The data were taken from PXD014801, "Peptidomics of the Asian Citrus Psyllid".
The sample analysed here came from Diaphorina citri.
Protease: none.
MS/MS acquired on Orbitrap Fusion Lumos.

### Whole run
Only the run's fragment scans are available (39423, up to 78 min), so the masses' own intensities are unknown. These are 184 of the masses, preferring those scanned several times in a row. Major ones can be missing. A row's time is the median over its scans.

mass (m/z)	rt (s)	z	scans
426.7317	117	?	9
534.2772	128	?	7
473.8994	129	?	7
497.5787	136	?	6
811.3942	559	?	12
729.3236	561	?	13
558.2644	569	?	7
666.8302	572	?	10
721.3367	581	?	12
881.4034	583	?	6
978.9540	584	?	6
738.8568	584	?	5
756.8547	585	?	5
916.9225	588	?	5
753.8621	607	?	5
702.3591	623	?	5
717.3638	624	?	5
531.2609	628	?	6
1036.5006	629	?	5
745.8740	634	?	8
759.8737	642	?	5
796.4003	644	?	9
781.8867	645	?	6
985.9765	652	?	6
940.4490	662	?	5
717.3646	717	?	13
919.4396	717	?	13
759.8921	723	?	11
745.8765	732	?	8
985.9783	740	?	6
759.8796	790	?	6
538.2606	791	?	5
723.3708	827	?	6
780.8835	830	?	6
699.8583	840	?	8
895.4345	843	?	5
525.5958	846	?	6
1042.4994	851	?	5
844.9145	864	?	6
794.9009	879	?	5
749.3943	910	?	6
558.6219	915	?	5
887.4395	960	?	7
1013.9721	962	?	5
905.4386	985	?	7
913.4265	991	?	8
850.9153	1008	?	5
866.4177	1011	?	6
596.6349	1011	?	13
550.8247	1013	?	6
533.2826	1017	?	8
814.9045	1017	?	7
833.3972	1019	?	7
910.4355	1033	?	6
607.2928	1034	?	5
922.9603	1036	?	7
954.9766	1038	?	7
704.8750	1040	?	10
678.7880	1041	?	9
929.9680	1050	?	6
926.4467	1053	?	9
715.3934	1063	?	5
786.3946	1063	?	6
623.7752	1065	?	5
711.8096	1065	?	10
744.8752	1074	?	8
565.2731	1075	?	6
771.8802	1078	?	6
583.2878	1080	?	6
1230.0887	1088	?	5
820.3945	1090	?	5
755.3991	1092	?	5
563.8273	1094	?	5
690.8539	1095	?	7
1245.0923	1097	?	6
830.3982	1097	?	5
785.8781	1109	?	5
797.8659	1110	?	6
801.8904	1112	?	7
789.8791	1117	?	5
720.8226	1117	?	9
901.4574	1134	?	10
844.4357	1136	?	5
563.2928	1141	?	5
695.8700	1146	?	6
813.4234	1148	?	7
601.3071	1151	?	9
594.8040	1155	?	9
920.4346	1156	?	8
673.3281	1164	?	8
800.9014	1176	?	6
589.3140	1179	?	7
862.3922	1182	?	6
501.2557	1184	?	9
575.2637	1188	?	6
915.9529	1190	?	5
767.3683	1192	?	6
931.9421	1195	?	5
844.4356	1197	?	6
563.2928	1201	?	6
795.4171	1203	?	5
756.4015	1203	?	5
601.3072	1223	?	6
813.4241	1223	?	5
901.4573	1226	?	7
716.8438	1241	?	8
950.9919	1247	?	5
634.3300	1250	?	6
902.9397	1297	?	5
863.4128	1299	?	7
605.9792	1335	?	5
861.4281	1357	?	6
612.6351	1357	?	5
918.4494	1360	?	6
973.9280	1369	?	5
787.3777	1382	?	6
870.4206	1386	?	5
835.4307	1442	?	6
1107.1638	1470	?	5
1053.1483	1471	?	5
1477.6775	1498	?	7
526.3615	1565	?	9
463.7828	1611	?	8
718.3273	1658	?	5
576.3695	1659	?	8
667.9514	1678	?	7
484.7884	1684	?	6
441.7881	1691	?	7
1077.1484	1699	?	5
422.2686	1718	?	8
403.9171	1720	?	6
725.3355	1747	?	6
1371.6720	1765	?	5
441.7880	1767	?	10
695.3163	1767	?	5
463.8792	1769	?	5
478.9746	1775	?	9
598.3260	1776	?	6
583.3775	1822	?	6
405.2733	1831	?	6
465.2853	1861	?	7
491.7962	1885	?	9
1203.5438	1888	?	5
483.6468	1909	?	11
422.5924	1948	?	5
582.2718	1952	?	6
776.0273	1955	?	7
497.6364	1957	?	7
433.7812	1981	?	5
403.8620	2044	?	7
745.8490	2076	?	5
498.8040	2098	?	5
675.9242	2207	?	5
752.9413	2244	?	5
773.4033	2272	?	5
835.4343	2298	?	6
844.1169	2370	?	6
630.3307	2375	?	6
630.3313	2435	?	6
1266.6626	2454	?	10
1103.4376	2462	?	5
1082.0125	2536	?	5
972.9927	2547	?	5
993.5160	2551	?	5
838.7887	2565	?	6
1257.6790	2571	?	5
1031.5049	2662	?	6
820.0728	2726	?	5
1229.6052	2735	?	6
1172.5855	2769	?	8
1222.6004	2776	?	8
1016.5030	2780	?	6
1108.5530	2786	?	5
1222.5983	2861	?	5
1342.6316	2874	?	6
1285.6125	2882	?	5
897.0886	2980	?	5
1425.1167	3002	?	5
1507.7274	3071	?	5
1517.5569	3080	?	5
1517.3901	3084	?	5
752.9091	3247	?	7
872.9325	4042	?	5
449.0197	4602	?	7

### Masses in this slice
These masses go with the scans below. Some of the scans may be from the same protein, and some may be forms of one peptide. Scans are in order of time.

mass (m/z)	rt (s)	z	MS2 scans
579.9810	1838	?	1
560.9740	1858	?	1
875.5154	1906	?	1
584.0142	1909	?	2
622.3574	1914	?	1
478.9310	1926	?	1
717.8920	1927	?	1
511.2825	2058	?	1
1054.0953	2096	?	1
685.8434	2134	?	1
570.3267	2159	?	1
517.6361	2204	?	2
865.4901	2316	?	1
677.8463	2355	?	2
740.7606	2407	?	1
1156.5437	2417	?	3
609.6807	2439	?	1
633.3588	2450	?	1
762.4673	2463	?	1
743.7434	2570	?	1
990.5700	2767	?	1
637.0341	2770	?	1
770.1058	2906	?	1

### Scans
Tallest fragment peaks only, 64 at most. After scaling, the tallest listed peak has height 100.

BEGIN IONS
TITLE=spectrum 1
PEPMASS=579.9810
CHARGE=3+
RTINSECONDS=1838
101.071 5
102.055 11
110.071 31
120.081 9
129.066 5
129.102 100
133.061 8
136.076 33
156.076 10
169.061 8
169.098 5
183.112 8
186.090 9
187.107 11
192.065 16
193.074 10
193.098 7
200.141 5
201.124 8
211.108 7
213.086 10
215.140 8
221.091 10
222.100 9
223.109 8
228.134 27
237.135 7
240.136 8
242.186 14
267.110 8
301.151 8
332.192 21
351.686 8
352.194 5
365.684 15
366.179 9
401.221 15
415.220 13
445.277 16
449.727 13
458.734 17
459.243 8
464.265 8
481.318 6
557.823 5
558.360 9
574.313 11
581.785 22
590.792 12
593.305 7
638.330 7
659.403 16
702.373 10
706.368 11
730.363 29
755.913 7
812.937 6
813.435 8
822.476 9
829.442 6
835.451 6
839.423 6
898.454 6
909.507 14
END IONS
Proposed peptide: LNVHEHVSYTLLKEG-[-0.9840]
Confidence: 99%
From: Succinate--CoA ligase [ADP-forming] subunit beta, mitochondrial (LOC103507361, A0A1S3CXT8)
Assignments:
102.055 → E immonium
110.071 → H immonium
136.076 → Y immonium
169.098 → internal-VS-H2O
186.090 → y2-H2O
187.107 → internal-VS
200.141 → a2
211.108 → b2-NH3
215.140 → internal-TL
228.134 → b2
237.135 → internal-VH
242.186 → internal-LK
267.110 → internal-HE
332.192 → y3
365.684 → b6++
366.179 → internal-VHE
415.220 → b7++
445.277 → y4
449.727 → b8-H2O++
458.734 → b8++
464.265 → b4
558.360 → y5
574.313 → precursor-NH3+++
581.785 → b10-H2O++
590.792 → b10++
593.305 → b5
638.330 → b11-H2O++
659.403 → y6
702.373 → a6
706.368 → y12++
730.363 → b6
755.913 → y13++
812.937 → y14++
813.435 → y14++ M+1
822.476 → y7
829.442 → b7
898.454 → b8-H2O
909.507 → y8

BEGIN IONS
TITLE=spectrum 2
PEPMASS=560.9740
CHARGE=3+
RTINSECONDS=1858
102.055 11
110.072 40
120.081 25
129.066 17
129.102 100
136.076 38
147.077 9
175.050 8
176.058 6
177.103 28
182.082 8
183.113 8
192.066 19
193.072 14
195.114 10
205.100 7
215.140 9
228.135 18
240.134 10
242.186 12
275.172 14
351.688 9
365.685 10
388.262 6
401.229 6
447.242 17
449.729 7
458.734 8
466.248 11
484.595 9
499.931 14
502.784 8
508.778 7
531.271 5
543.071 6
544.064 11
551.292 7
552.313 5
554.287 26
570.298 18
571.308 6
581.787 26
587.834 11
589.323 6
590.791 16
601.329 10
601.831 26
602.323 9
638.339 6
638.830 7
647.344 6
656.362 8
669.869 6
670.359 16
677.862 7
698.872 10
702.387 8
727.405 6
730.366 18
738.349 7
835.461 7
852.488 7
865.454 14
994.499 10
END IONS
Compared with scan 1, the neutral mass is about 57.02 Da lighter. Recurring here: that scan's b2, b6, b6++, b8++ and b10++. Moved by the same mass, divided by the ion's charge: scan 1's y3 to 275.172 (y2 here), y4 to 388.262 (y3 here), y8 to 852.488 (y7 here), y12++ to 677.862 (y11++ here), y13++ to 727.405 (y12++ here).
Proposed peptide: LNVHEHVSYTLLKE-[-0.9840]
Confidence: 99%
From: Succinate--CoA ligase [ADP-forming] subunit beta, mitochondrial (LOC103507361, A0A1S3CXT8)
Assignments:
102.055 → E immonium
110.072 → H immonium
129.066 → y1-H2O
136.076 → Y immonium
147.077 → y1
228.135 → b2
275.172 → y2
365.685 → b6++
388.262 → y3
447.242 → b4-NH3
449.729 → b8-H2O++
458.734 → b8++
531.271 → b9-H2O++
581.787 → b10-H2O++
590.791 → b10++
638.339 → b11-H2O++
638.830 → b11-NH3++
647.344 → b11++
677.862 → y11++
727.405 → y12++
730.366 → b6
835.461 → y7-NH3
852.488 → y7

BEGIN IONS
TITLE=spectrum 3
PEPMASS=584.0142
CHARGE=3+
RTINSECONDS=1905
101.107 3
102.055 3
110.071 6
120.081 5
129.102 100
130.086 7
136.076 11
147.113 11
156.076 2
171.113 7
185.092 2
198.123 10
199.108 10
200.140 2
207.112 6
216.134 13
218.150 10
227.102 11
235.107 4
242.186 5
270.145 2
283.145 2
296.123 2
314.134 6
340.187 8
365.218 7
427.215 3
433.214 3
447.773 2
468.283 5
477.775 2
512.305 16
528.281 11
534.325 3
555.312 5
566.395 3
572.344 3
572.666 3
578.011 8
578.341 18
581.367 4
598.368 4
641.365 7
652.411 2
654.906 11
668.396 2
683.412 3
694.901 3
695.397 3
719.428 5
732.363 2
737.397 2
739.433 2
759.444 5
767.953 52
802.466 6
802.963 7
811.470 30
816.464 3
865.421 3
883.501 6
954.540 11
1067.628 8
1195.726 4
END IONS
Proposed peptide: KSPELKIANKIYFAK
Confidence: 99%
From: Serine protease inhibitor 3/4 isoform X1 (LOC103518206, A0A3Q0JCE8)
Assignments:
101.107 → a1
102.055 → E immonium
120.081 → F immonium
129.102 → y1-H2O
130.086 → y1-NH3
136.076 → Y immonium
147.113 → y1
185.092 → internal-SP
198.123 → b2-H2O
199.108 → b2-NH3
200.140 → y2-H2O
216.134 → b2
218.150 → y2
227.102 → internal-PE
242.186 → internal-LK
296.123 → internal-SPE-H2O
314.134 → internal-SPE
340.187 → internal-PEL
365.218 → y3
468.283 → internal-PELK
477.775 → y8++
512.305 → y13+++
528.281 → y4
555.312 → b5
578.011 → precursor-H2O+++
578.341 → precursor-NH3+++
581.367 → internal-PELKI
598.368 → y10++
641.365 → y5
654.906 → y11++
683.412 → b6
719.428 → y12++
759.444 → y13-NH3++
767.953 → y13++
802.466 → b14++
802.963 → y14-NH3++
811.470 → y14++
883.501 → y7
954.540 → y8
1067.628 → y9
1195.726 → y10

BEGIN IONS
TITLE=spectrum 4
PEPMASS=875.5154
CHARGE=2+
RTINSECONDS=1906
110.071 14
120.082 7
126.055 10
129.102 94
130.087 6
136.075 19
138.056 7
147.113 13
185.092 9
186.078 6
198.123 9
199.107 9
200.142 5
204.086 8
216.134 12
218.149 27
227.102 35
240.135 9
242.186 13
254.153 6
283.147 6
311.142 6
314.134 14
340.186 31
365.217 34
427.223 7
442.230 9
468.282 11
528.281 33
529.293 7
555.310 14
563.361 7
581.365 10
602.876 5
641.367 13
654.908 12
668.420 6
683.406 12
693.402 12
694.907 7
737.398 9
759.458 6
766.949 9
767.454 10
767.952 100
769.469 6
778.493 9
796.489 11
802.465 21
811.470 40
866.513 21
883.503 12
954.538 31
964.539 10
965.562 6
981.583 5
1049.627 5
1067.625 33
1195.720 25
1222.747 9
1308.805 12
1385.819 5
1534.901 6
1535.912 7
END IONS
The same neutral mass as scan 3, in a different charge state and at about the same time. The peaks in common include scan 3's y5, y7, y8, y9, y10, y11++, y13++ and y14++.
Proposed peptide: KSPELKIANKIYFAK
Confidence: 99%
From: Serine protease inhibitor 3/4 isoform X1 (LOC103518206, A0A3Q0JCE8)
Assignments:
120.082 → F immonium
129.102 → y1-H2O
130.087 → y1-NH3
136.075 → Y immonium
147.113 → y1
185.092 → internal-SP
198.123 → b2-H2O
199.107 → b2-NH3
216.134 → b2
218.149 → y2
227.102 → internal-PE
242.186 → internal-LK
314.134 → internal-SPE
340.186 → internal-PEL
365.217 → y3
442.230 → b4
468.282 → internal-PELK
528.281 → y4
555.310 → b5
581.365 → internal-PELKI
602.876 → b11-H2O++
641.367 → y5
654.908 → y11++
683.406 → b6
693.402 → b12++
766.949 → b13++
767.454 → b13++ M+1
767.952 → y13++
769.469 → y6
778.493 → b7-H2O
796.489 → b7
802.465 → b14++
811.470 → y14++
866.513 → precursor-H2O++
883.503 → y7
954.538 → y8
964.539 → b9-NH3
981.583 → b9
1067.625 → y9
1195.720 → y10
1222.747 → b11
1308.805 → y11
1385.819 → b12
1534.901 → y13
1535.912 → y13 M+1

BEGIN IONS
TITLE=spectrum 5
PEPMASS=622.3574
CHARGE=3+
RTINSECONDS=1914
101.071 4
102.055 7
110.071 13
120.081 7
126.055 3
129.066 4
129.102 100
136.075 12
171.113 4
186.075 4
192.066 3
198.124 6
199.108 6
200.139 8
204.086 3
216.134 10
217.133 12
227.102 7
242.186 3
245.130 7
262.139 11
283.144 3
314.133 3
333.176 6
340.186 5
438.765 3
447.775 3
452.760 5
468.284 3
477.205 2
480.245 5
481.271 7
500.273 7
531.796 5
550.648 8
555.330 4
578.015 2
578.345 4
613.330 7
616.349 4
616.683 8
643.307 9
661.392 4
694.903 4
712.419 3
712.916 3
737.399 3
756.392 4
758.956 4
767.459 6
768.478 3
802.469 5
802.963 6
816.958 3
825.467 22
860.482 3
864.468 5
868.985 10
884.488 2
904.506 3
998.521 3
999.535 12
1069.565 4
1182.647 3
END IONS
Compared with scan 3, the neutral mass is about 115.03 Da heavier. Shared peaks include that scan's b2 and b14++. Shifted by that mass: that scan's y1 to 262.139 (y2 here), y2 to 333.176 (y3 here), y3 to 480.245 (y4 here), y4 to 643.307 (y5 here), y5 to 756.392 (y6 here).
Proposed peptide: KSPELKIANKIYFAKD
Confidence: 99%
From: Serine protease inhibitor 3/4 isoform X1 (LOC103518206, A0A3Q0JCE8)
Assignments:
102.055 → E immonium
120.081 → F immonium
136.075 → Y immonium
198.124 → b2-H2O
199.108 → b2-NH3
216.134 → b2
262.139 → y2
314.133 → internal-SPE
333.176 → y3
340.186 → internal-PEL
468.284 → internal-PELK
480.245 → y4
550.648 → y14+++
555.330 → b10++
616.349 → precursor-H2O+++
616.683 → precursor-NH3+++
643.307 → y5
712.419 → y12++
712.916 → y12++ M+1
756.392 → y6
802.469 → b14++
802.963 → b14++ M+1
816.958 → y14-NH3++
825.467 → y14++
868.985 → y15++
884.488 → y7
998.521 → y8
1069.565 → y9
1182.647 → y10

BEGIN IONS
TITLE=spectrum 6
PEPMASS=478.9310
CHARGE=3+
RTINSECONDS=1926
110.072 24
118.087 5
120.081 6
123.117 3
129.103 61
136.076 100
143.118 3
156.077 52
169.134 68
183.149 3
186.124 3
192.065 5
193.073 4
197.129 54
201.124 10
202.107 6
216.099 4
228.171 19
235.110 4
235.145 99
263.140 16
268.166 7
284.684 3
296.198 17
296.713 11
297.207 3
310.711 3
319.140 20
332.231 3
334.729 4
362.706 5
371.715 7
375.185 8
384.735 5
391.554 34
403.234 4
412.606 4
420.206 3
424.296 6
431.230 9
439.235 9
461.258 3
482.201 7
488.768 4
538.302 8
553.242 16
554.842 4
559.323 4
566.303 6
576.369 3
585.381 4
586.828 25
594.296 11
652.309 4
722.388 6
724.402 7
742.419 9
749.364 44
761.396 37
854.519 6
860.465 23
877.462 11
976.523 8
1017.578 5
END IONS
Proposed peptide: YVPVVKPVAYYH
Confidence: 99%
From: Extensin-1-like (LOC103511705, A0A1S3D574)
Assignments:
110.072 → H immonium
136.076 → Y immonium
156.077 → y1
169.134 → internal-VP-CO
197.129 → internal-VP
228.171 → internal-VK
235.110 → internal-AY
235.145 → a2
263.140 → b2
268.166 → internal-PVA
296.198 → internal-VPV
319.140 → y2
375.185 → y6++
391.554 → y10+++
424.296 → internal-PVVK
431.230 → internal-PVAY
439.235 → y7++
482.201 → y3
488.768 → y8++
538.302 → y9++
553.242 → y4
586.828 → y10++
594.296 → internal-PVAYY
652.309 → y5
749.364 → y6
877.462 → y7
976.523 → y8

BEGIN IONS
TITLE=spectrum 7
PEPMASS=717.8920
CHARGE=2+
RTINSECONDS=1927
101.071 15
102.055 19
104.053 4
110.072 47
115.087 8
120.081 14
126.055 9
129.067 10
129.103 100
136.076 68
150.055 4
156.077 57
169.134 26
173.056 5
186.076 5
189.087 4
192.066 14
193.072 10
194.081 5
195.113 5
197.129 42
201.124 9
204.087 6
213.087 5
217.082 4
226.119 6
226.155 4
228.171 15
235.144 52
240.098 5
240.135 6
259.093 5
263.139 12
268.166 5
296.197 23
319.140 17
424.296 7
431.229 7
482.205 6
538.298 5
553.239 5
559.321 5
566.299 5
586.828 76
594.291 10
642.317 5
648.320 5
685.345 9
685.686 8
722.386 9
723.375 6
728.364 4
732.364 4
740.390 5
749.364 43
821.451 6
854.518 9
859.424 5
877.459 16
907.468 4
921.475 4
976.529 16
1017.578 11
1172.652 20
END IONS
The same neutral mass as scan 6, at another charge and at about the same time. Shared peaks include that scan's y2, y3, y4, y6, y7, y8, y9++ and y10++.
Proposed peptide: YVPVVKPVAYYH
Confidence: 99%
From: Extensin-1-like (LOC103511705, A0A1S3D574)
Assignments:
110.072 → H immonium
136.076 → Y immonium
156.077 → y1
169.134 → internal-VP-CO
197.129 → internal-VP
226.155 → internal-KP
228.171 → internal-VK
235.144 → a2
263.139 → b2
268.166 → internal-PVA
296.197 → internal-VPV
319.140 → y2
424.296 → internal-PVVK
431.229 → internal-PVAY
482.205 → y3
538.298 → y9++
553.239 → y4
586.828 → y10++
594.291 → internal-PVAYY
749.364 → y6
877.459 → y7
976.529 → y8
1172.652 → y10

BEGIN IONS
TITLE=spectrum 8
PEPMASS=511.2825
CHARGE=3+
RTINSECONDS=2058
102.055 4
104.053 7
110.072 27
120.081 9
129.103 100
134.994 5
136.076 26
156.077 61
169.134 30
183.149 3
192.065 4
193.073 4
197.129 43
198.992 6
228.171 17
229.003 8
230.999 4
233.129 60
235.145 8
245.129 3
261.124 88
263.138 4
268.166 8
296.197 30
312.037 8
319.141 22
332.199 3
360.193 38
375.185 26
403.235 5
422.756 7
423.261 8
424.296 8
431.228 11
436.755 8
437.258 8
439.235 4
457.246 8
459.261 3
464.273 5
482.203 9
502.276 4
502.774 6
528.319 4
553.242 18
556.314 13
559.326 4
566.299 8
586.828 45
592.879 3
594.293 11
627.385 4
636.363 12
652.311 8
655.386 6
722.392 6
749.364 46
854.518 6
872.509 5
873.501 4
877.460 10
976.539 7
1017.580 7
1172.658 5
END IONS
Compared with scan 6, this peptide measures about 97.05 Da heavier. The peaks in common include that scan's y3, y4, y5, y6, y6++, y7, y7++ and y10++. Shifted by that mass: that scan's b2 to 360.193 (b3 here).
Proposed peptide: PYVPVVKPVAYYH
Confidence: 99%
From: Extensin-1-like (LOC103511705, A0A1S3D574)
Assignments:
110.072 → H immonium
136.076 → Y immonium
156.077 → y1
169.134 → internal-VP-CO
197.129 → internal-VP
228.171 → internal-VK
233.129 → a2
235.145 → internal-YV-CO
261.124 → b2
263.138 → internal-YV
268.166 → internal-PVA
296.197 → internal-VPV
319.141 → y2
332.199 → a3
360.193 → b3
375.185 → y6++
424.296 → internal-PVVK
431.228 → internal-PVAY
439.235 → y7++
457.246 → b4
459.261 → internal-YVPV
482.203 → y3
528.319 → a5
553.242 → y4
556.314 → b5
586.828 → y10++
594.293 → internal-PVAYY
627.385 → a6
636.363 → y11++
652.311 → y5
655.386 → b6
749.364 → y6
877.460 → y7
1172.658 → y10

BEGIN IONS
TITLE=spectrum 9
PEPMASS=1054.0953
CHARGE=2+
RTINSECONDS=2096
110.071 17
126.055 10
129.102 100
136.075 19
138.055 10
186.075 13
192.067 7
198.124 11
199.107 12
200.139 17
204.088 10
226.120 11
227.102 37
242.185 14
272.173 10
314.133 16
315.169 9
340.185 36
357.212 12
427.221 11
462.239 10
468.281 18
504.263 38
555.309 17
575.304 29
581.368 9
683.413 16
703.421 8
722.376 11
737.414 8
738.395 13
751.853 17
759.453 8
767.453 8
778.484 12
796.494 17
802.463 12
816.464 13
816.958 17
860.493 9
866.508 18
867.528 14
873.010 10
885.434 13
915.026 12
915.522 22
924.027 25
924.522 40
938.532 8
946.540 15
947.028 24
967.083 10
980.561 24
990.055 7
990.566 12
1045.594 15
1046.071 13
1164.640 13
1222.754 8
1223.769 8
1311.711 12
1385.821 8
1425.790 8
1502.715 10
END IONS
Against scan 5, this peptide measures about 242.13 Da heavier. Shared peaks include scan 5's b14++. Shifted by that mass: scan 5's y2 to 504.263 (y4 here), y3 to 575.304 (y5 here), y4 to 722.376 (y6 here), y5 to 885.434 (y7 here), y9 to 1311.711 (y11 here).
Proposed peptide: KSPELKIANKIYFAKDIE
Confidence: 99%
From: Serine protease inhibitor 3/4 isoform X1 (LOC103518206, A0A3Q0JCE8)
Assignments:
136.075 → Y immonium
198.124 → b2-H2O
199.107 → b2-NH3
314.133 → internal-SPE
315.169 → internal-AKD
340.185 → internal-PEL
357.212 → internal-KDI
427.221 → internal-SPEL
462.239 → internal-FAKD
468.281 → internal-PELK
504.263 → y4
555.309 → b5
575.304 → y5
581.368 → internal-PELKI
683.413 → b6
722.376 → y6
778.484 → b7-H2O
796.494 → b7
802.463 → b14++
866.508 → b15++
867.528 → b8
885.434 → y7
915.026 → b16-H2O++
915.522 → b16-NH3++
924.027 → b16++
924.522 → b16++ M+1
946.540 → y16++
980.561 → b17++
990.055 → y17++
1045.594 → precursor-NH3++
1222.754 → b11
1311.711 → y11
1385.821 → b12

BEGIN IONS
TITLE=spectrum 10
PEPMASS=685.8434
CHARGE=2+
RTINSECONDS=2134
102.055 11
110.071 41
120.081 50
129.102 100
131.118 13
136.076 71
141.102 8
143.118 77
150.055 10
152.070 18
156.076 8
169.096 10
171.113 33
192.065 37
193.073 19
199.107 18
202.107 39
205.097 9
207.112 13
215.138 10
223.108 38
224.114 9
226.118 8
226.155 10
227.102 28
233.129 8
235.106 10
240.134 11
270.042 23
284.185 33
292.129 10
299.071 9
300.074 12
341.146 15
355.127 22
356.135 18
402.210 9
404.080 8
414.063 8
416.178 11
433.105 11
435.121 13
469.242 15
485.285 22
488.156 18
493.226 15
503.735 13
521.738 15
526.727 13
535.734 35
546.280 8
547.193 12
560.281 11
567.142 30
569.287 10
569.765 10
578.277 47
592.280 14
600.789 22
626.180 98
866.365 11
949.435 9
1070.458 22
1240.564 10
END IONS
Proposed peptide: GLPENKM[+15.9949]YSFGL-[-0.9840]
Confidence: 90%
From: Allatostatins (LOC103513243, A0A2U9PG55)
Assignments:
102.055 → E immonium
120.081 → F immonium
131.118 → y1
136.076 → Y immonium
143.118 → a2
171.113 → b2
292.129 → internal-SFG
341.146 → internal-PEN
469.242 → internal-PENK
592.280 → b10++
600.789 → y10++
949.435 → b8
1240.564 → b11

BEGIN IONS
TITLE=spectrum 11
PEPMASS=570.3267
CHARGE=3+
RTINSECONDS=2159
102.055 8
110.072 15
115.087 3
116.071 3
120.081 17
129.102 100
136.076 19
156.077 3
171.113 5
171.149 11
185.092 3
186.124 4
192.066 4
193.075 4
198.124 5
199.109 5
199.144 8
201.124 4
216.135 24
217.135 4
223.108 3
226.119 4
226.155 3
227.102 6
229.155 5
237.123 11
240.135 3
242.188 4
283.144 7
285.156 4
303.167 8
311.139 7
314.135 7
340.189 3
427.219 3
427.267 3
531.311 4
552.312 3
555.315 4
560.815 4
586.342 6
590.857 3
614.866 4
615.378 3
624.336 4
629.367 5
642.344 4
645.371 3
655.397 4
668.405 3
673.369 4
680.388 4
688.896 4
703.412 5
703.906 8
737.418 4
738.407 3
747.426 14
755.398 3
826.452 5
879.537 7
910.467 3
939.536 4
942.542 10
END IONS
Proposed peptide: SKSPELKIANKIYFA
Confidence: 99%
From: Serine protease inhibitor 3/4 isoform X1 (LOC103518206, A0A3Q0JCE8)
Assignments:
102.055 → E immonium
120.081 → F immonium
136.076 → Y immonium
198.124 → b2-H2O
199.109 → b2-NH3
216.135 → b2
237.123 → y2
285.156 → b3-H2O
303.167 → b3
314.135 → internal-SPE
340.189 → internal-PEL
427.219 → internal-SPEL
427.267 → internal-KIAN
590.857 → y10++
624.336 → b6-H2O
642.344 → b6
655.397 → b12++
703.906 → y12++
738.407 → y13-H2O++
747.426 → y13++
755.398 → y6
826.452 → y7
939.536 → y8

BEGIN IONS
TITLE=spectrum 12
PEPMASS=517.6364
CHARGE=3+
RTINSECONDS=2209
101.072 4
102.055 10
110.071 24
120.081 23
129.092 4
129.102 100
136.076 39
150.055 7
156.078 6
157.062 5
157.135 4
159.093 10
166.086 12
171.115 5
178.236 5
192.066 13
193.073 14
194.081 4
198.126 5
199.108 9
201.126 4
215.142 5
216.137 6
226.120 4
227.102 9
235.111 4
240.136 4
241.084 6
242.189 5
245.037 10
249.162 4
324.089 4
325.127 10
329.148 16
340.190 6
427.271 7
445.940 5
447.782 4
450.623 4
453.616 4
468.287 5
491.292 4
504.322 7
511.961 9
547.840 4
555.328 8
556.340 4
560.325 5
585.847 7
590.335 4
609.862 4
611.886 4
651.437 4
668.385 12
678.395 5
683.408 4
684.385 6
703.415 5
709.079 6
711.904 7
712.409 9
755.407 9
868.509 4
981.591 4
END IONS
Against scan 4, this peptide measures about 199.13 Da lighter. The peaks in common include scan 4's b2, b6 and b9. Moved by the same mass: scan 4's y3 to 166.086 (y1 here), y4 to 329.148 (y2 here), y7 to 684.385 (y5 here), y8 to 755.407 (y6 here), y9 to 868.509 (y7 here).
Proposed peptide: KSPELKIANKIYF
Confidence: 99%
From: Serine protease inhibitor 3/4 isoform X1 (LOC103518206, A0A3Q0JCE8)
Assignments:
102.055 → E immonium
120.081 → F immonium
136.076 → Y immonium
166.086 → y1
198.126 → b2-H2O
199.108 → b2-NH3
216.137 → b2
329.148 → y2
491.292 → b9++
511.961 → precursor-NH3+++
555.328 → b10++
611.886 → b11++
668.385 → y11++
683.408 → b6
684.385 → y5
711.904 → y12++
712.409 → y12++ M+1
755.407 → y6
868.509 → y7
981.591 → b9

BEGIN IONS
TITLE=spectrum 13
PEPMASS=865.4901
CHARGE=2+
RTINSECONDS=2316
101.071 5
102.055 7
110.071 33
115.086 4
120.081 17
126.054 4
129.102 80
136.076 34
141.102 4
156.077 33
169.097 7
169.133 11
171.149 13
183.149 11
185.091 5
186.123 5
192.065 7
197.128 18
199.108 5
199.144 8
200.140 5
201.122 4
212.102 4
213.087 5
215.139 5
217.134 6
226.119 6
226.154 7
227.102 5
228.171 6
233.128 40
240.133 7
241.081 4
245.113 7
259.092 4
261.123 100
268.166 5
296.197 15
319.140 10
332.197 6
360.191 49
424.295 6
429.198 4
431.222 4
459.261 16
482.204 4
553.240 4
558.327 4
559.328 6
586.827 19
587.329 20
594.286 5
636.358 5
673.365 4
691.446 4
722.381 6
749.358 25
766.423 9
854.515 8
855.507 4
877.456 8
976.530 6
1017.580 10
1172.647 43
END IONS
Compared with scan 8, the neutral mass is about 198.14 Da heavier. The peaks in common include that scan's y2, y3, y4, y6, y7, y10, y10++ and y11++. Shifted by that mass: that scan's b2 to 459.261 (b4 here), b3 to 558.327 (b5 here).
Proposed peptide: VVPYVPVVKPVAYYH
Confidence: 99%
From: Extensin-1-like (LOC103511705, A0A1S3D574)
Assignments:
110.071 → H immonium
136.076 → Y immonium
156.077 → y1
171.149 → a2
199.144 → b2
268.166 → internal-PVA
296.197 → b3
319.140 → y2
360.191 → internal-VPY
424.295 → internal-PVVK
459.261 → b4
482.204 → y3
553.240 → y4
558.327 → b5
586.827 → y10++
587.329 → y10++ M+1
636.358 → y11++
749.358 → y6
766.423 → y13++
877.456 → y7
976.530 → y8
1172.647 → y10

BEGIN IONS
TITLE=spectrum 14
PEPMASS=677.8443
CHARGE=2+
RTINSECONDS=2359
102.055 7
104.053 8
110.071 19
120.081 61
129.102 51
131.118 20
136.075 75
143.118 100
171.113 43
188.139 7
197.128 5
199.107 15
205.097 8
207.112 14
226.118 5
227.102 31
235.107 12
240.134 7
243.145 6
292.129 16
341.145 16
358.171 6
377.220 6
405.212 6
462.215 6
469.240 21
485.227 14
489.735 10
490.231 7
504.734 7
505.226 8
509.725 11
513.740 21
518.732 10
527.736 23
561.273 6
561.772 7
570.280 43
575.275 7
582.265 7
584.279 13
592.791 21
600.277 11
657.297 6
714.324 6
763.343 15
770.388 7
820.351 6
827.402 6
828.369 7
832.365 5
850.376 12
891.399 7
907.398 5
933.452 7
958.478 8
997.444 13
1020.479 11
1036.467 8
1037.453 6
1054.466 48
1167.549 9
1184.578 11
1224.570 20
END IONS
Compared with scan 10, the neutral mass is about 16.00 Da lighter. Shared peaks include that scan's b2 and y1. Shifted by that mass, divided by the ion's charge: that scan's b8 to 933.452, b10++ to 584.279, b11 to 1224.570, y10++ to 592.791.
Proposed peptide: GLPENKMYSFGL-[-0.9840]
Confidence: 99%
From: Allatostatins (LOC103513243, A0A2U9PG55)
Assignments:
102.055 → E immonium
104.053 → M immonium
120.081 → F immonium
131.118 → y1
136.075 → Y immonium
143.118 → a2
171.113 → b2
188.139 → y2
199.107 → internal-PE-CO
205.097 → internal-FG
207.112 → internal-SF-CO
227.102 → internal-PE
235.107 → internal-SF
243.145 → internal-NK
292.129 → internal-SFG
341.145 → internal-PEN
469.240 → internal-PENK
575.275 → b10-H2O++
584.279 → b10++
592.791 → y10++
600.277 → internal-PENKM
763.343 → internal-PENKMY
770.388 → b7
933.452 → b8
958.478 → y8
1020.479 → b9
1167.549 → b10
1184.578 → y10
1224.570 → b11

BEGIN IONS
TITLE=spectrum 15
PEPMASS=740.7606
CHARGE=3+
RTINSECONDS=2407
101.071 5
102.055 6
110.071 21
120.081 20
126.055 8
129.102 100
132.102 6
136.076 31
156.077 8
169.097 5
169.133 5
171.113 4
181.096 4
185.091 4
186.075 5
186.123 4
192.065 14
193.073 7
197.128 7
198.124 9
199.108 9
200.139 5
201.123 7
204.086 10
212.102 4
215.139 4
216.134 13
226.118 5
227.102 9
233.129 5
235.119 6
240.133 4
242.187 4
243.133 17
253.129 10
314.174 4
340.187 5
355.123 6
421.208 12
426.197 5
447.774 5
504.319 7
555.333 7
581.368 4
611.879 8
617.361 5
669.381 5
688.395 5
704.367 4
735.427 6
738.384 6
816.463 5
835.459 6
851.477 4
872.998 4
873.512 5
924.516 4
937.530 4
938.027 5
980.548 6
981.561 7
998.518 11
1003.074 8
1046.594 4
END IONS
Relative to scan 9, the neutral mass is about 113.08 Da heavier. The peaks in common include that scan's b17++. Moved by the same mass, divided by the ion's charge: scan 9's y4 to 617.361 (y5 here), y5 to 688.395 (y6 here), y6 to 835.459 (y7 here), y7 to 998.518 (y8 here), y16++ to 1003.074 (y17++ here).
Proposed peptide: KSPELKIANKIYFAKDIEL
Confidence: 99%
From: Serine protease inhibitor 3/4 isoform X1 (LOC103518206, A0A3Q0JCE8)
Assignments:
102.055 → E immonium
120.081 → F immonium
132.102 → y1
136.076 → Y immonium
198.124 → b2-H2O
199.108 → b2-NH3
216.134 → b2
243.133 → y2-H2O
340.187 → internal-PEL
555.333 → b10++
581.368 → internal-PELKI
611.879 → b11++
617.361 → y5
688.395 → y6
704.367 → y12-NH3++
835.459 → y7
980.548 → b17++
981.561 → b9
998.518 → y8
1003.074 → y17++
1046.594 → y18++

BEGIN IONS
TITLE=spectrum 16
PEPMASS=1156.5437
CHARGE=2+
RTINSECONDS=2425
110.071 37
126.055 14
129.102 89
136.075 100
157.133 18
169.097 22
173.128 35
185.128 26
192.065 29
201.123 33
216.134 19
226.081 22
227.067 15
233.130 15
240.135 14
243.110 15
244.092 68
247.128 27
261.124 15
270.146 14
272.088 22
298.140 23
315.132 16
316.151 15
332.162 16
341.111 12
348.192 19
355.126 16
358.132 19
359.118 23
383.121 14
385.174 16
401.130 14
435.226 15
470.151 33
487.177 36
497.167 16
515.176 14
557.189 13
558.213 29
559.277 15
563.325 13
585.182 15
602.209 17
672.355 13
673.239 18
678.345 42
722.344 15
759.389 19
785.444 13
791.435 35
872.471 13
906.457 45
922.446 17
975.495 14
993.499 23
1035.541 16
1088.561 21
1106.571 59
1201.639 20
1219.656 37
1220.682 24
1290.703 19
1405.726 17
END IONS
Proposed peptide: LAYSKDLDSLLADQNEDSSID
Confidence: 99%
From: Allatostatins (LOC103513243, A0A2U9PG55)
Assignments:
136.075 → Y immonium
157.133 → a2
185.128 → b2
247.128 → y2
315.132 → internal-ADQ
316.151 → y3-H2O
341.111 → internal-NED-H2O
348.192 → b3
359.118 → internal-NED
435.226 → b4
487.177 → internal-DQNE
563.325 → b5
678.345 → b6
791.435 → b7
906.457 → b8
975.495 → b9-H2O
993.499 → b9
1088.561 → b10-H2O
1106.571 → b10
1201.639 → b11-H2O
1219.656 → b11
1290.703 → b12
1405.726 → b13

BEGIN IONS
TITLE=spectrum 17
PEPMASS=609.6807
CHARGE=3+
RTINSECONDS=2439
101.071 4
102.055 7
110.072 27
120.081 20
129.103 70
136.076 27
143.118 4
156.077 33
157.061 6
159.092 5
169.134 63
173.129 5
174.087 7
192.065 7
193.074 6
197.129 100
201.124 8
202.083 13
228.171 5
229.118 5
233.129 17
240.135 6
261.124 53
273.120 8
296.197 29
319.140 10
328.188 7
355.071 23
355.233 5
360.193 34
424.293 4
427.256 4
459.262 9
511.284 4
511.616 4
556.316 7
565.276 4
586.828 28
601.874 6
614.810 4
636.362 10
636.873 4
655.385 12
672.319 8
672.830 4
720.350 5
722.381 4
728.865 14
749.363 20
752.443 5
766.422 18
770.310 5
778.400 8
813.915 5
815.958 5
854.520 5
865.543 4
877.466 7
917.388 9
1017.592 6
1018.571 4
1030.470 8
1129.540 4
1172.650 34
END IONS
Against scan 13, the neutral mass is about 97.05 Da heavier. Recurring here: scan 13's y1, y2, y6, y7, y10, y10++, y11++ and y13++. Shifted by that mass: that scan's b2 to 296.197 (b3 here), b4 to 556.316 (b5 here), b5 to 655.385 (b6 here).
Proposed peptide: PVVPYVPVVKPVAYYH
Confidence: 99%
From: Extensin-1-like (LOC103511705, A0A1S3D574)
Assignments:
110.072 → H immonium
136.076 → Y immonium
156.077 → y1
169.134 → a2
197.129 → b2
228.171 → internal-VK
233.129 → internal-PY-CO
261.124 → internal-PY
296.197 → b3
319.140 → y2
360.193 → internal-VPY
424.293 → internal-PVVK
459.262 → internal-VVPY
511.284 → y13+++
511.616 → y13+++ M+1
556.316 → b5
586.828 → y10++
636.362 → y11++
655.385 → b6
749.363 → y6
752.443 → b7
766.422 → y13++
815.958 → y14++
877.466 → y7
1172.650 → y10
Probably co-isolated: NSAVLDVVIFHRDDNN (3+, m/z 609.97): b2 202.083, b3 273.120, y7 917.388, y8 1030.470, y9 1129.540

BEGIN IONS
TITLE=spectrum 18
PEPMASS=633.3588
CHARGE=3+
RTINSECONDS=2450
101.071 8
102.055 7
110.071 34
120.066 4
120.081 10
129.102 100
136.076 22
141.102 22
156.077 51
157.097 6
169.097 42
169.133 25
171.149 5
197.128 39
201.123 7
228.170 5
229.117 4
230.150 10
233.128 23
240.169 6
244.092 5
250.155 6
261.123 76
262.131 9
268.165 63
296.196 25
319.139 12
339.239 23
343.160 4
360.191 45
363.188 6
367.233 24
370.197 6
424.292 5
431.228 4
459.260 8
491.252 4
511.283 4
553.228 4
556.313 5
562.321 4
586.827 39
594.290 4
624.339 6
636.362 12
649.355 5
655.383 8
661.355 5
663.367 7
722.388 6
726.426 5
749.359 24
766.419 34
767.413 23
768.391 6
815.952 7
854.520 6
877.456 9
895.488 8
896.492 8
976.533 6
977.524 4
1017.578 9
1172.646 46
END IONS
Compared with scan 17, this peptide measures about 71.03 Da heavier. Shared peaks include that scan's y2, y6, y7, y10, y10++, y11++, y13++ and y14++. Moved by the same mass: that scan's b2 to 268.165 (b3 here), b3 to 367.233 (b4 here).
Proposed peptide: APVVPYVPVVKPVAYYH
Confidence: 99%
From: Extensin-1-like (LOC103511705, A0A1S3D574)
Assignments:
110.071 → H immonium
136.076 → Y immonium
141.102 → a2
156.077 → y1
169.097 → b2
169.133 → internal-PV-CO
197.128 → internal-PV
228.170 → internal-VK
233.128 → internal-PY-CO
240.169 → a3
250.155 → b3-H2O
261.123 → internal-PY
268.165 → b3
296.196 → internal-PVV
319.139 → y2
339.239 → a4
360.191 → internal-VPY
367.233 → b4
424.292 → internal-PVVK
431.228 → internal-PVAY
459.260 → internal-VVPY
556.313 → internal-PVVPY
586.827 → y10++
594.290 → internal-PVAYY
636.362 → y11++
655.383 → internal-PVVPYV
749.359 → y6
766.419 → y13++
815.952 → y14++
877.456 → y7
976.533 → y8
1172.646 → y10

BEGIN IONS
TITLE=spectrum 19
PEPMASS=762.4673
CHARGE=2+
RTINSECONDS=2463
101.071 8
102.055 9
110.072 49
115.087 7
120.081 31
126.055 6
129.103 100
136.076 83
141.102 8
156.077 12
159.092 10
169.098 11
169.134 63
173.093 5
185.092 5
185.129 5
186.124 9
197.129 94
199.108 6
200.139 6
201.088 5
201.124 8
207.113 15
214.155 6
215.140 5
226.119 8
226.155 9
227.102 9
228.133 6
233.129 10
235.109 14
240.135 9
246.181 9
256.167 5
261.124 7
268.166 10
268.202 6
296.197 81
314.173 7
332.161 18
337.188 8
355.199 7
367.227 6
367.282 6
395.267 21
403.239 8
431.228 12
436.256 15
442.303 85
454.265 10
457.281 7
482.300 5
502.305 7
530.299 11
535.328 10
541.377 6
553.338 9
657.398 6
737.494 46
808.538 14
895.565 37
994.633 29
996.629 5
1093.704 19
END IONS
Proposed peptide: YAPVVVSAPVVPVVK
Confidence: 99%
From: Extensin-1-like (LOC103511705, A0A1S3D574)
Assignments:
129.103 → y1-H2O
136.076 → Y immonium
207.113 → a2
235.109 → b2
246.181 → y2
268.166 → internal-APV
296.197 → internal-PVV
332.161 → b3
355.199 → internal-VSAP
395.267 → internal-PVVV
431.228 → b4
442.303 → y4
482.300 → internal-PVVVS
502.305 → a5
530.299 → b5
541.377 → y5
553.338 → internal-PVVVSA
737.494 → y7
808.538 → y8
895.565 → y9
994.633 → y10
1093.704 → y11

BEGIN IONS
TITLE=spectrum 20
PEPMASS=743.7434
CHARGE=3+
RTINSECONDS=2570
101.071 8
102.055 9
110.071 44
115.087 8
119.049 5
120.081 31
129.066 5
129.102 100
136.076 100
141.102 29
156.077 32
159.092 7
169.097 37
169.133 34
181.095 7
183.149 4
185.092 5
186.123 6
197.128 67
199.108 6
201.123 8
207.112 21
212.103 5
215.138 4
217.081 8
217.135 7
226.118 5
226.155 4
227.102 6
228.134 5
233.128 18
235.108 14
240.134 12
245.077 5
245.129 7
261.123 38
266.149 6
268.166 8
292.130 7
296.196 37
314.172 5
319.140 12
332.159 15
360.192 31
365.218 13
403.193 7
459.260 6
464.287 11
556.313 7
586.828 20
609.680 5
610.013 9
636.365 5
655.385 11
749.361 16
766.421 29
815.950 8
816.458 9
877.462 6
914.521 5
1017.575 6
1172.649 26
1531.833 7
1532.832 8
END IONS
Relative to scan 18, this peptide measures about 331.15 Da heavier. Shared peaks include that scan's y2, y6, y7, y10, y10++, y11++, y13++ and y14++.
Proposed peptide: YAPAPVVPYVPVVKPVAYYH
Confidence: 99%
From: Extensin-1-like (LOC103511705, A0A1S3D574)
Assignments:
110.071 → H immonium
136.076 → Y immonium
156.077 → y1
207.112 → a2
235.108 → b2
240.134 → internal-APA
266.149 → internal-PAP
268.166 → internal-APV
296.196 → internal-PVV
319.140 → y2
332.159 → b3
360.192 → internal-VPY
365.218 → internal-PAPV
403.193 → b4
459.260 → internal-VVPY
464.287 → internal-PAPVV
556.313 → internal-PVVPY
586.828 → y10++
636.365 → y11++
655.385 → internal-PVVPYV
749.361 → y6
766.421 → y13++
815.950 → y14++
816.458 → y14++ M+1
877.462 → y7
1172.649 → y10
1531.833 → y13
1532.832 → y13 M+1

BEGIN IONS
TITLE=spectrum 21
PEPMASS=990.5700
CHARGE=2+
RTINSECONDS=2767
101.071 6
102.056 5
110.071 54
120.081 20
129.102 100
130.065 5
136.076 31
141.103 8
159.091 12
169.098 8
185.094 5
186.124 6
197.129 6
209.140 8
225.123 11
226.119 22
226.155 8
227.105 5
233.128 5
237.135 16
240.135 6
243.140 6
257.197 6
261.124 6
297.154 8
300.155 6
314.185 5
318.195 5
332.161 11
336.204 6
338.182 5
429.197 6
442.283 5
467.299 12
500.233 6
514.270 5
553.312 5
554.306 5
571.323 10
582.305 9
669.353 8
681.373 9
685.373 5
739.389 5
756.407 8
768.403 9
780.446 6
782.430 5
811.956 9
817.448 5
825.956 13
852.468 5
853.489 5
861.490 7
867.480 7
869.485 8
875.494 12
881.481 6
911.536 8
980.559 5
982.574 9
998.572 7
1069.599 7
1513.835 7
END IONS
Proposed peptide: ANKKENAIISPFSLHVVL
Confidence: 99%
From: Serine protease inhibitor 3/4 isoform X1 (LOC103518206, A0A3Q0JCE8)
Assignments:
102.056 → E immonium
110.071 → H immonium
120.081 → F immonium
297.154 → b3-NH3
314.185 → b3
332.161 → internal-SPF
336.204 → internal-HVV
338.182 → internal-SLH
442.283 → b4
467.299 → y4
553.312 → b5-H2O
554.306 → b5-NH3
571.323 → b5
582.305 → internal-PFSLH
681.373 → internal-PFSLHV
685.373 → b6
739.389 → b7-NH3
756.407 → b7
817.448 → b15-NH3++
825.956 → b15++
852.468 → b8-NH3
869.485 → b8
875.494 → b16++
911.536 → y8
980.559 → y9-H2O
982.574 → b9
998.572 → y9
1069.599 → b10
1513.835 → b14

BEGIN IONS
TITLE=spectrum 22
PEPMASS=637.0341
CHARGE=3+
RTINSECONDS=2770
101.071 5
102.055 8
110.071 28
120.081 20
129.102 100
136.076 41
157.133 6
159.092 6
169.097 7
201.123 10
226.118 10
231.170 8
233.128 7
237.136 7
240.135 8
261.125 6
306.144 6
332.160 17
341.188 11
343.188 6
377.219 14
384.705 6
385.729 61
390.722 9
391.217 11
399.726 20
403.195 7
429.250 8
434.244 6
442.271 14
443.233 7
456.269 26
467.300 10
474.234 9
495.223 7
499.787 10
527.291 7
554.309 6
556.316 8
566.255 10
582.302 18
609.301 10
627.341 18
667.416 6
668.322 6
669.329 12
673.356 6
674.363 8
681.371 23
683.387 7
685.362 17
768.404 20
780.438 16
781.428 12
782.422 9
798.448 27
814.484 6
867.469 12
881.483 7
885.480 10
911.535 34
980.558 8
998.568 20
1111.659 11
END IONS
Against scan 21, the neutral mass is about 71.04 Da lighter. The peaks in common include scan 21's y4. Moved by the same mass: scan 21's b7 to 685.362 (b6 here), b8 to 798.448 (b7 here), b9 to 911.535 (b8 here), b10 to 998.568 (b9 here).
Proposed peptide: NKKENAIISPFSLHVVL
Confidence: 99%
From: Serine protease inhibitor 3/4 isoform X1 (LOC103518206, A0A3Q0JCE8)
Assignments:
102.055 → E immonium
110.071 → H immonium
120.081 → F immonium
226.118 → b2-NH3
231.170 → y2
332.160 → internal-SPF
343.188 → b6++
390.722 → b7-H2O++
391.217 → b7-NH3++
399.726 → b7++
456.269 → b8++
467.300 → y4
499.787 → b9++
582.302 → internal-PFSLH
667.416 → y6
681.371 → internal-PFSLHV
685.362 → b6
780.438 → b7-H2O
781.428 → b7-NH3
798.448 → b7
814.484 → y7
911.535 → b8
980.558 → b9-H2O
998.568 → b9
1111.659 → y10

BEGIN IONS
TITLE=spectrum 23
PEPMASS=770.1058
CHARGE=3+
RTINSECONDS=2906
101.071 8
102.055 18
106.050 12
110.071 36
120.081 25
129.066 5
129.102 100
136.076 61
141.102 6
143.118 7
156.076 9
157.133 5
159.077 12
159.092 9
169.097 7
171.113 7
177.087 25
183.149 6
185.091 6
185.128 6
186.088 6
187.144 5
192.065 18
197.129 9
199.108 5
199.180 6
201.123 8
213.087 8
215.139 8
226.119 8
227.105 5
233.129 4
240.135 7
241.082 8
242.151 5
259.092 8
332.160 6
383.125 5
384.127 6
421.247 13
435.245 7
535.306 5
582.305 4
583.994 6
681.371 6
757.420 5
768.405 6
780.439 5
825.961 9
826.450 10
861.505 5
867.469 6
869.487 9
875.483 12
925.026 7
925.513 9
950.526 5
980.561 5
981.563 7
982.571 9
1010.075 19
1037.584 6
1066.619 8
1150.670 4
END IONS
Against scan 21, the neutral mass is about 328.17 Da heavier. The peaks in common include that scan's b8, b9, b15++ and b16++.
Proposed peptide: ANKKENAIISPFSLHVVLGLAS
Confidence: 99%
From: Serine protease inhibitor 3/4 isoform X1 (LOC103518206, A0A3Q0JCE8)
Assignments:
102.055 → E immonium
106.050 → y1
110.071 → H immonium
120.081 → F immonium
159.077 → y2-H2O
177.087 → y2
186.088 → b2
242.151 → internal-GLA
332.160 → internal-SPF
435.245 → b8++
535.306 → b10++
582.305 → internal-PFSLH
681.371 → internal-PFSLHV
757.420 → b14++
825.961 → b15++
869.487 → b8
875.483 → b16++
925.026 → b17++
925.513 → y18-NH3++
981.563 → b18++
982.571 → b9
1010.075 → b19++
1066.619 → b20++

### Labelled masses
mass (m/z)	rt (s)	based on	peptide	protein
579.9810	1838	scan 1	LNVHEHVSYTLLKEG-[-0.9840]	Succinate--CoA ligase [ADP-forming] subunit beta, mitochondrial (A0A1S3CXT8)
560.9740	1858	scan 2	LNVHEHVSYTLLKE-[-0.9840]	Succinate--CoA ligase [ADP-forming] subunit beta, mitochondrial (A0A1S3CXT8)
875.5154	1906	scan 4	KSPELKIANKIYFAK	Serine protease inhibitor 3/4 isoform X1 (A0A3Q0JCE8)
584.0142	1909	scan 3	KSPELKIANKIYFAK	Serine protease inhibitor 3/4 isoform X1 (A0A3Q0JCE8)
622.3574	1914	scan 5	KSPELKIANKIYFAKD	Serine protease inhibitor 3/4 isoform X1 (A0A3Q0JCE8)
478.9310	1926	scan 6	YVPVVKPVAYYH	Extensin-1-like (A0A1S3D574)
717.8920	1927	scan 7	YVPVVKPVAYYH	Extensin-1-like (A0A1S3D574)
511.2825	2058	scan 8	PYVPVVKPVAYYH	Extensin-1-like (A0A1S3D574)
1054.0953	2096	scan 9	KSPELKIANKIYFAKDIE	Serine protease inhibitor 3/4 isoform X1 (A0A3Q0JCE8)
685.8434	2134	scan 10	GLPENKM[+15.9949]YSFGL-[-0.9840]	Allatostatins (A0A2U9PG55)
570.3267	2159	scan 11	SKSPELKIANKIYFA	Serine protease inhibitor 3/4 isoform X1 (A0A3Q0JCE8)
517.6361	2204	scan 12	KSPELKIANKIYF	Serine protease inhibitor 3/4 isoform X1 (A0A3Q0JCE8)
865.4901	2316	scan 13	VVPYVPVVKPVAYYH	Extensin-1-like (A0A1S3D574)
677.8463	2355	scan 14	GLPENKMYSFGL-[-0.9840]	Allatostatins (A0A2U9PG55)
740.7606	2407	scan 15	KSPELKIANKIYFAKDIEL	Serine protease inhibitor 3/4 isoform X1 (A0A3Q0JCE8)
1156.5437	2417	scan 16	LAYSKDLDSLLADQNEDSSID	Allatostatins (A0A2U9PG55)
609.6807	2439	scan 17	PVVPYVPVVKPVAYYH	Extensin-1-like (A0A1S3D574)
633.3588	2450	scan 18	APVVPYVPVVKPVAYYH	Extensin-1-like (A0A1S3D574)
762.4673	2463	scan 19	YAPVVVSAPVVPVVK	Extensin-1-like (A0A1S3D574)
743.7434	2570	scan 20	YAPAPVVPYVPVVKPVAYYH	Extensin-1-like (A0A1S3D574)
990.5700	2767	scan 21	ANKKENAIISPFSLHVVL	Serine protease inhibitor 3/4 isoform X1 (A0A3Q0JCE8)
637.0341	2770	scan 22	NKKENAIISPFSLHVVL	Serine protease inhibitor 3/4 isoform X1 (A0A3Q0JCE8)
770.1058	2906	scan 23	ANKKENAIISPFSLHVVLGLAS	Serine protease inhibitor 3/4 isoform X1 (A0A3Q0JCE8)

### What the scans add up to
- Scans 1 and 2: 2 peptides of Succinate--CoA ligase [ADP-forming] subunit beta, mitochondrial (LOC103507361, A0A1S3CXT8). These scans cover residues 35-49 of its 444 residues.
- Scans 3, 4, 5, 9, 11, 12, 15, 21, 22 and 23: 9 peptides of Serine protease inhibitor 3/4 isoform X1 (LOC103518206, A0A3Q0JCE8). These scans cover residues 7-28 and 63-82 of its 390 residues.
- Scans 6, 7, 8, 13, 17, 18, 19 and 20: 7 peptides of Extensin-1-like (LOC103511705, A0A1S3D574). These scans cover residues 19-33 and 109-128 of its 128 residues.
- Scans 10, 14 and 16: 2 peptides of Allatostatins (LOC103513243, A0A2U9PG55). These scans cover residues 63-74 and 78-98 of its 181 residues.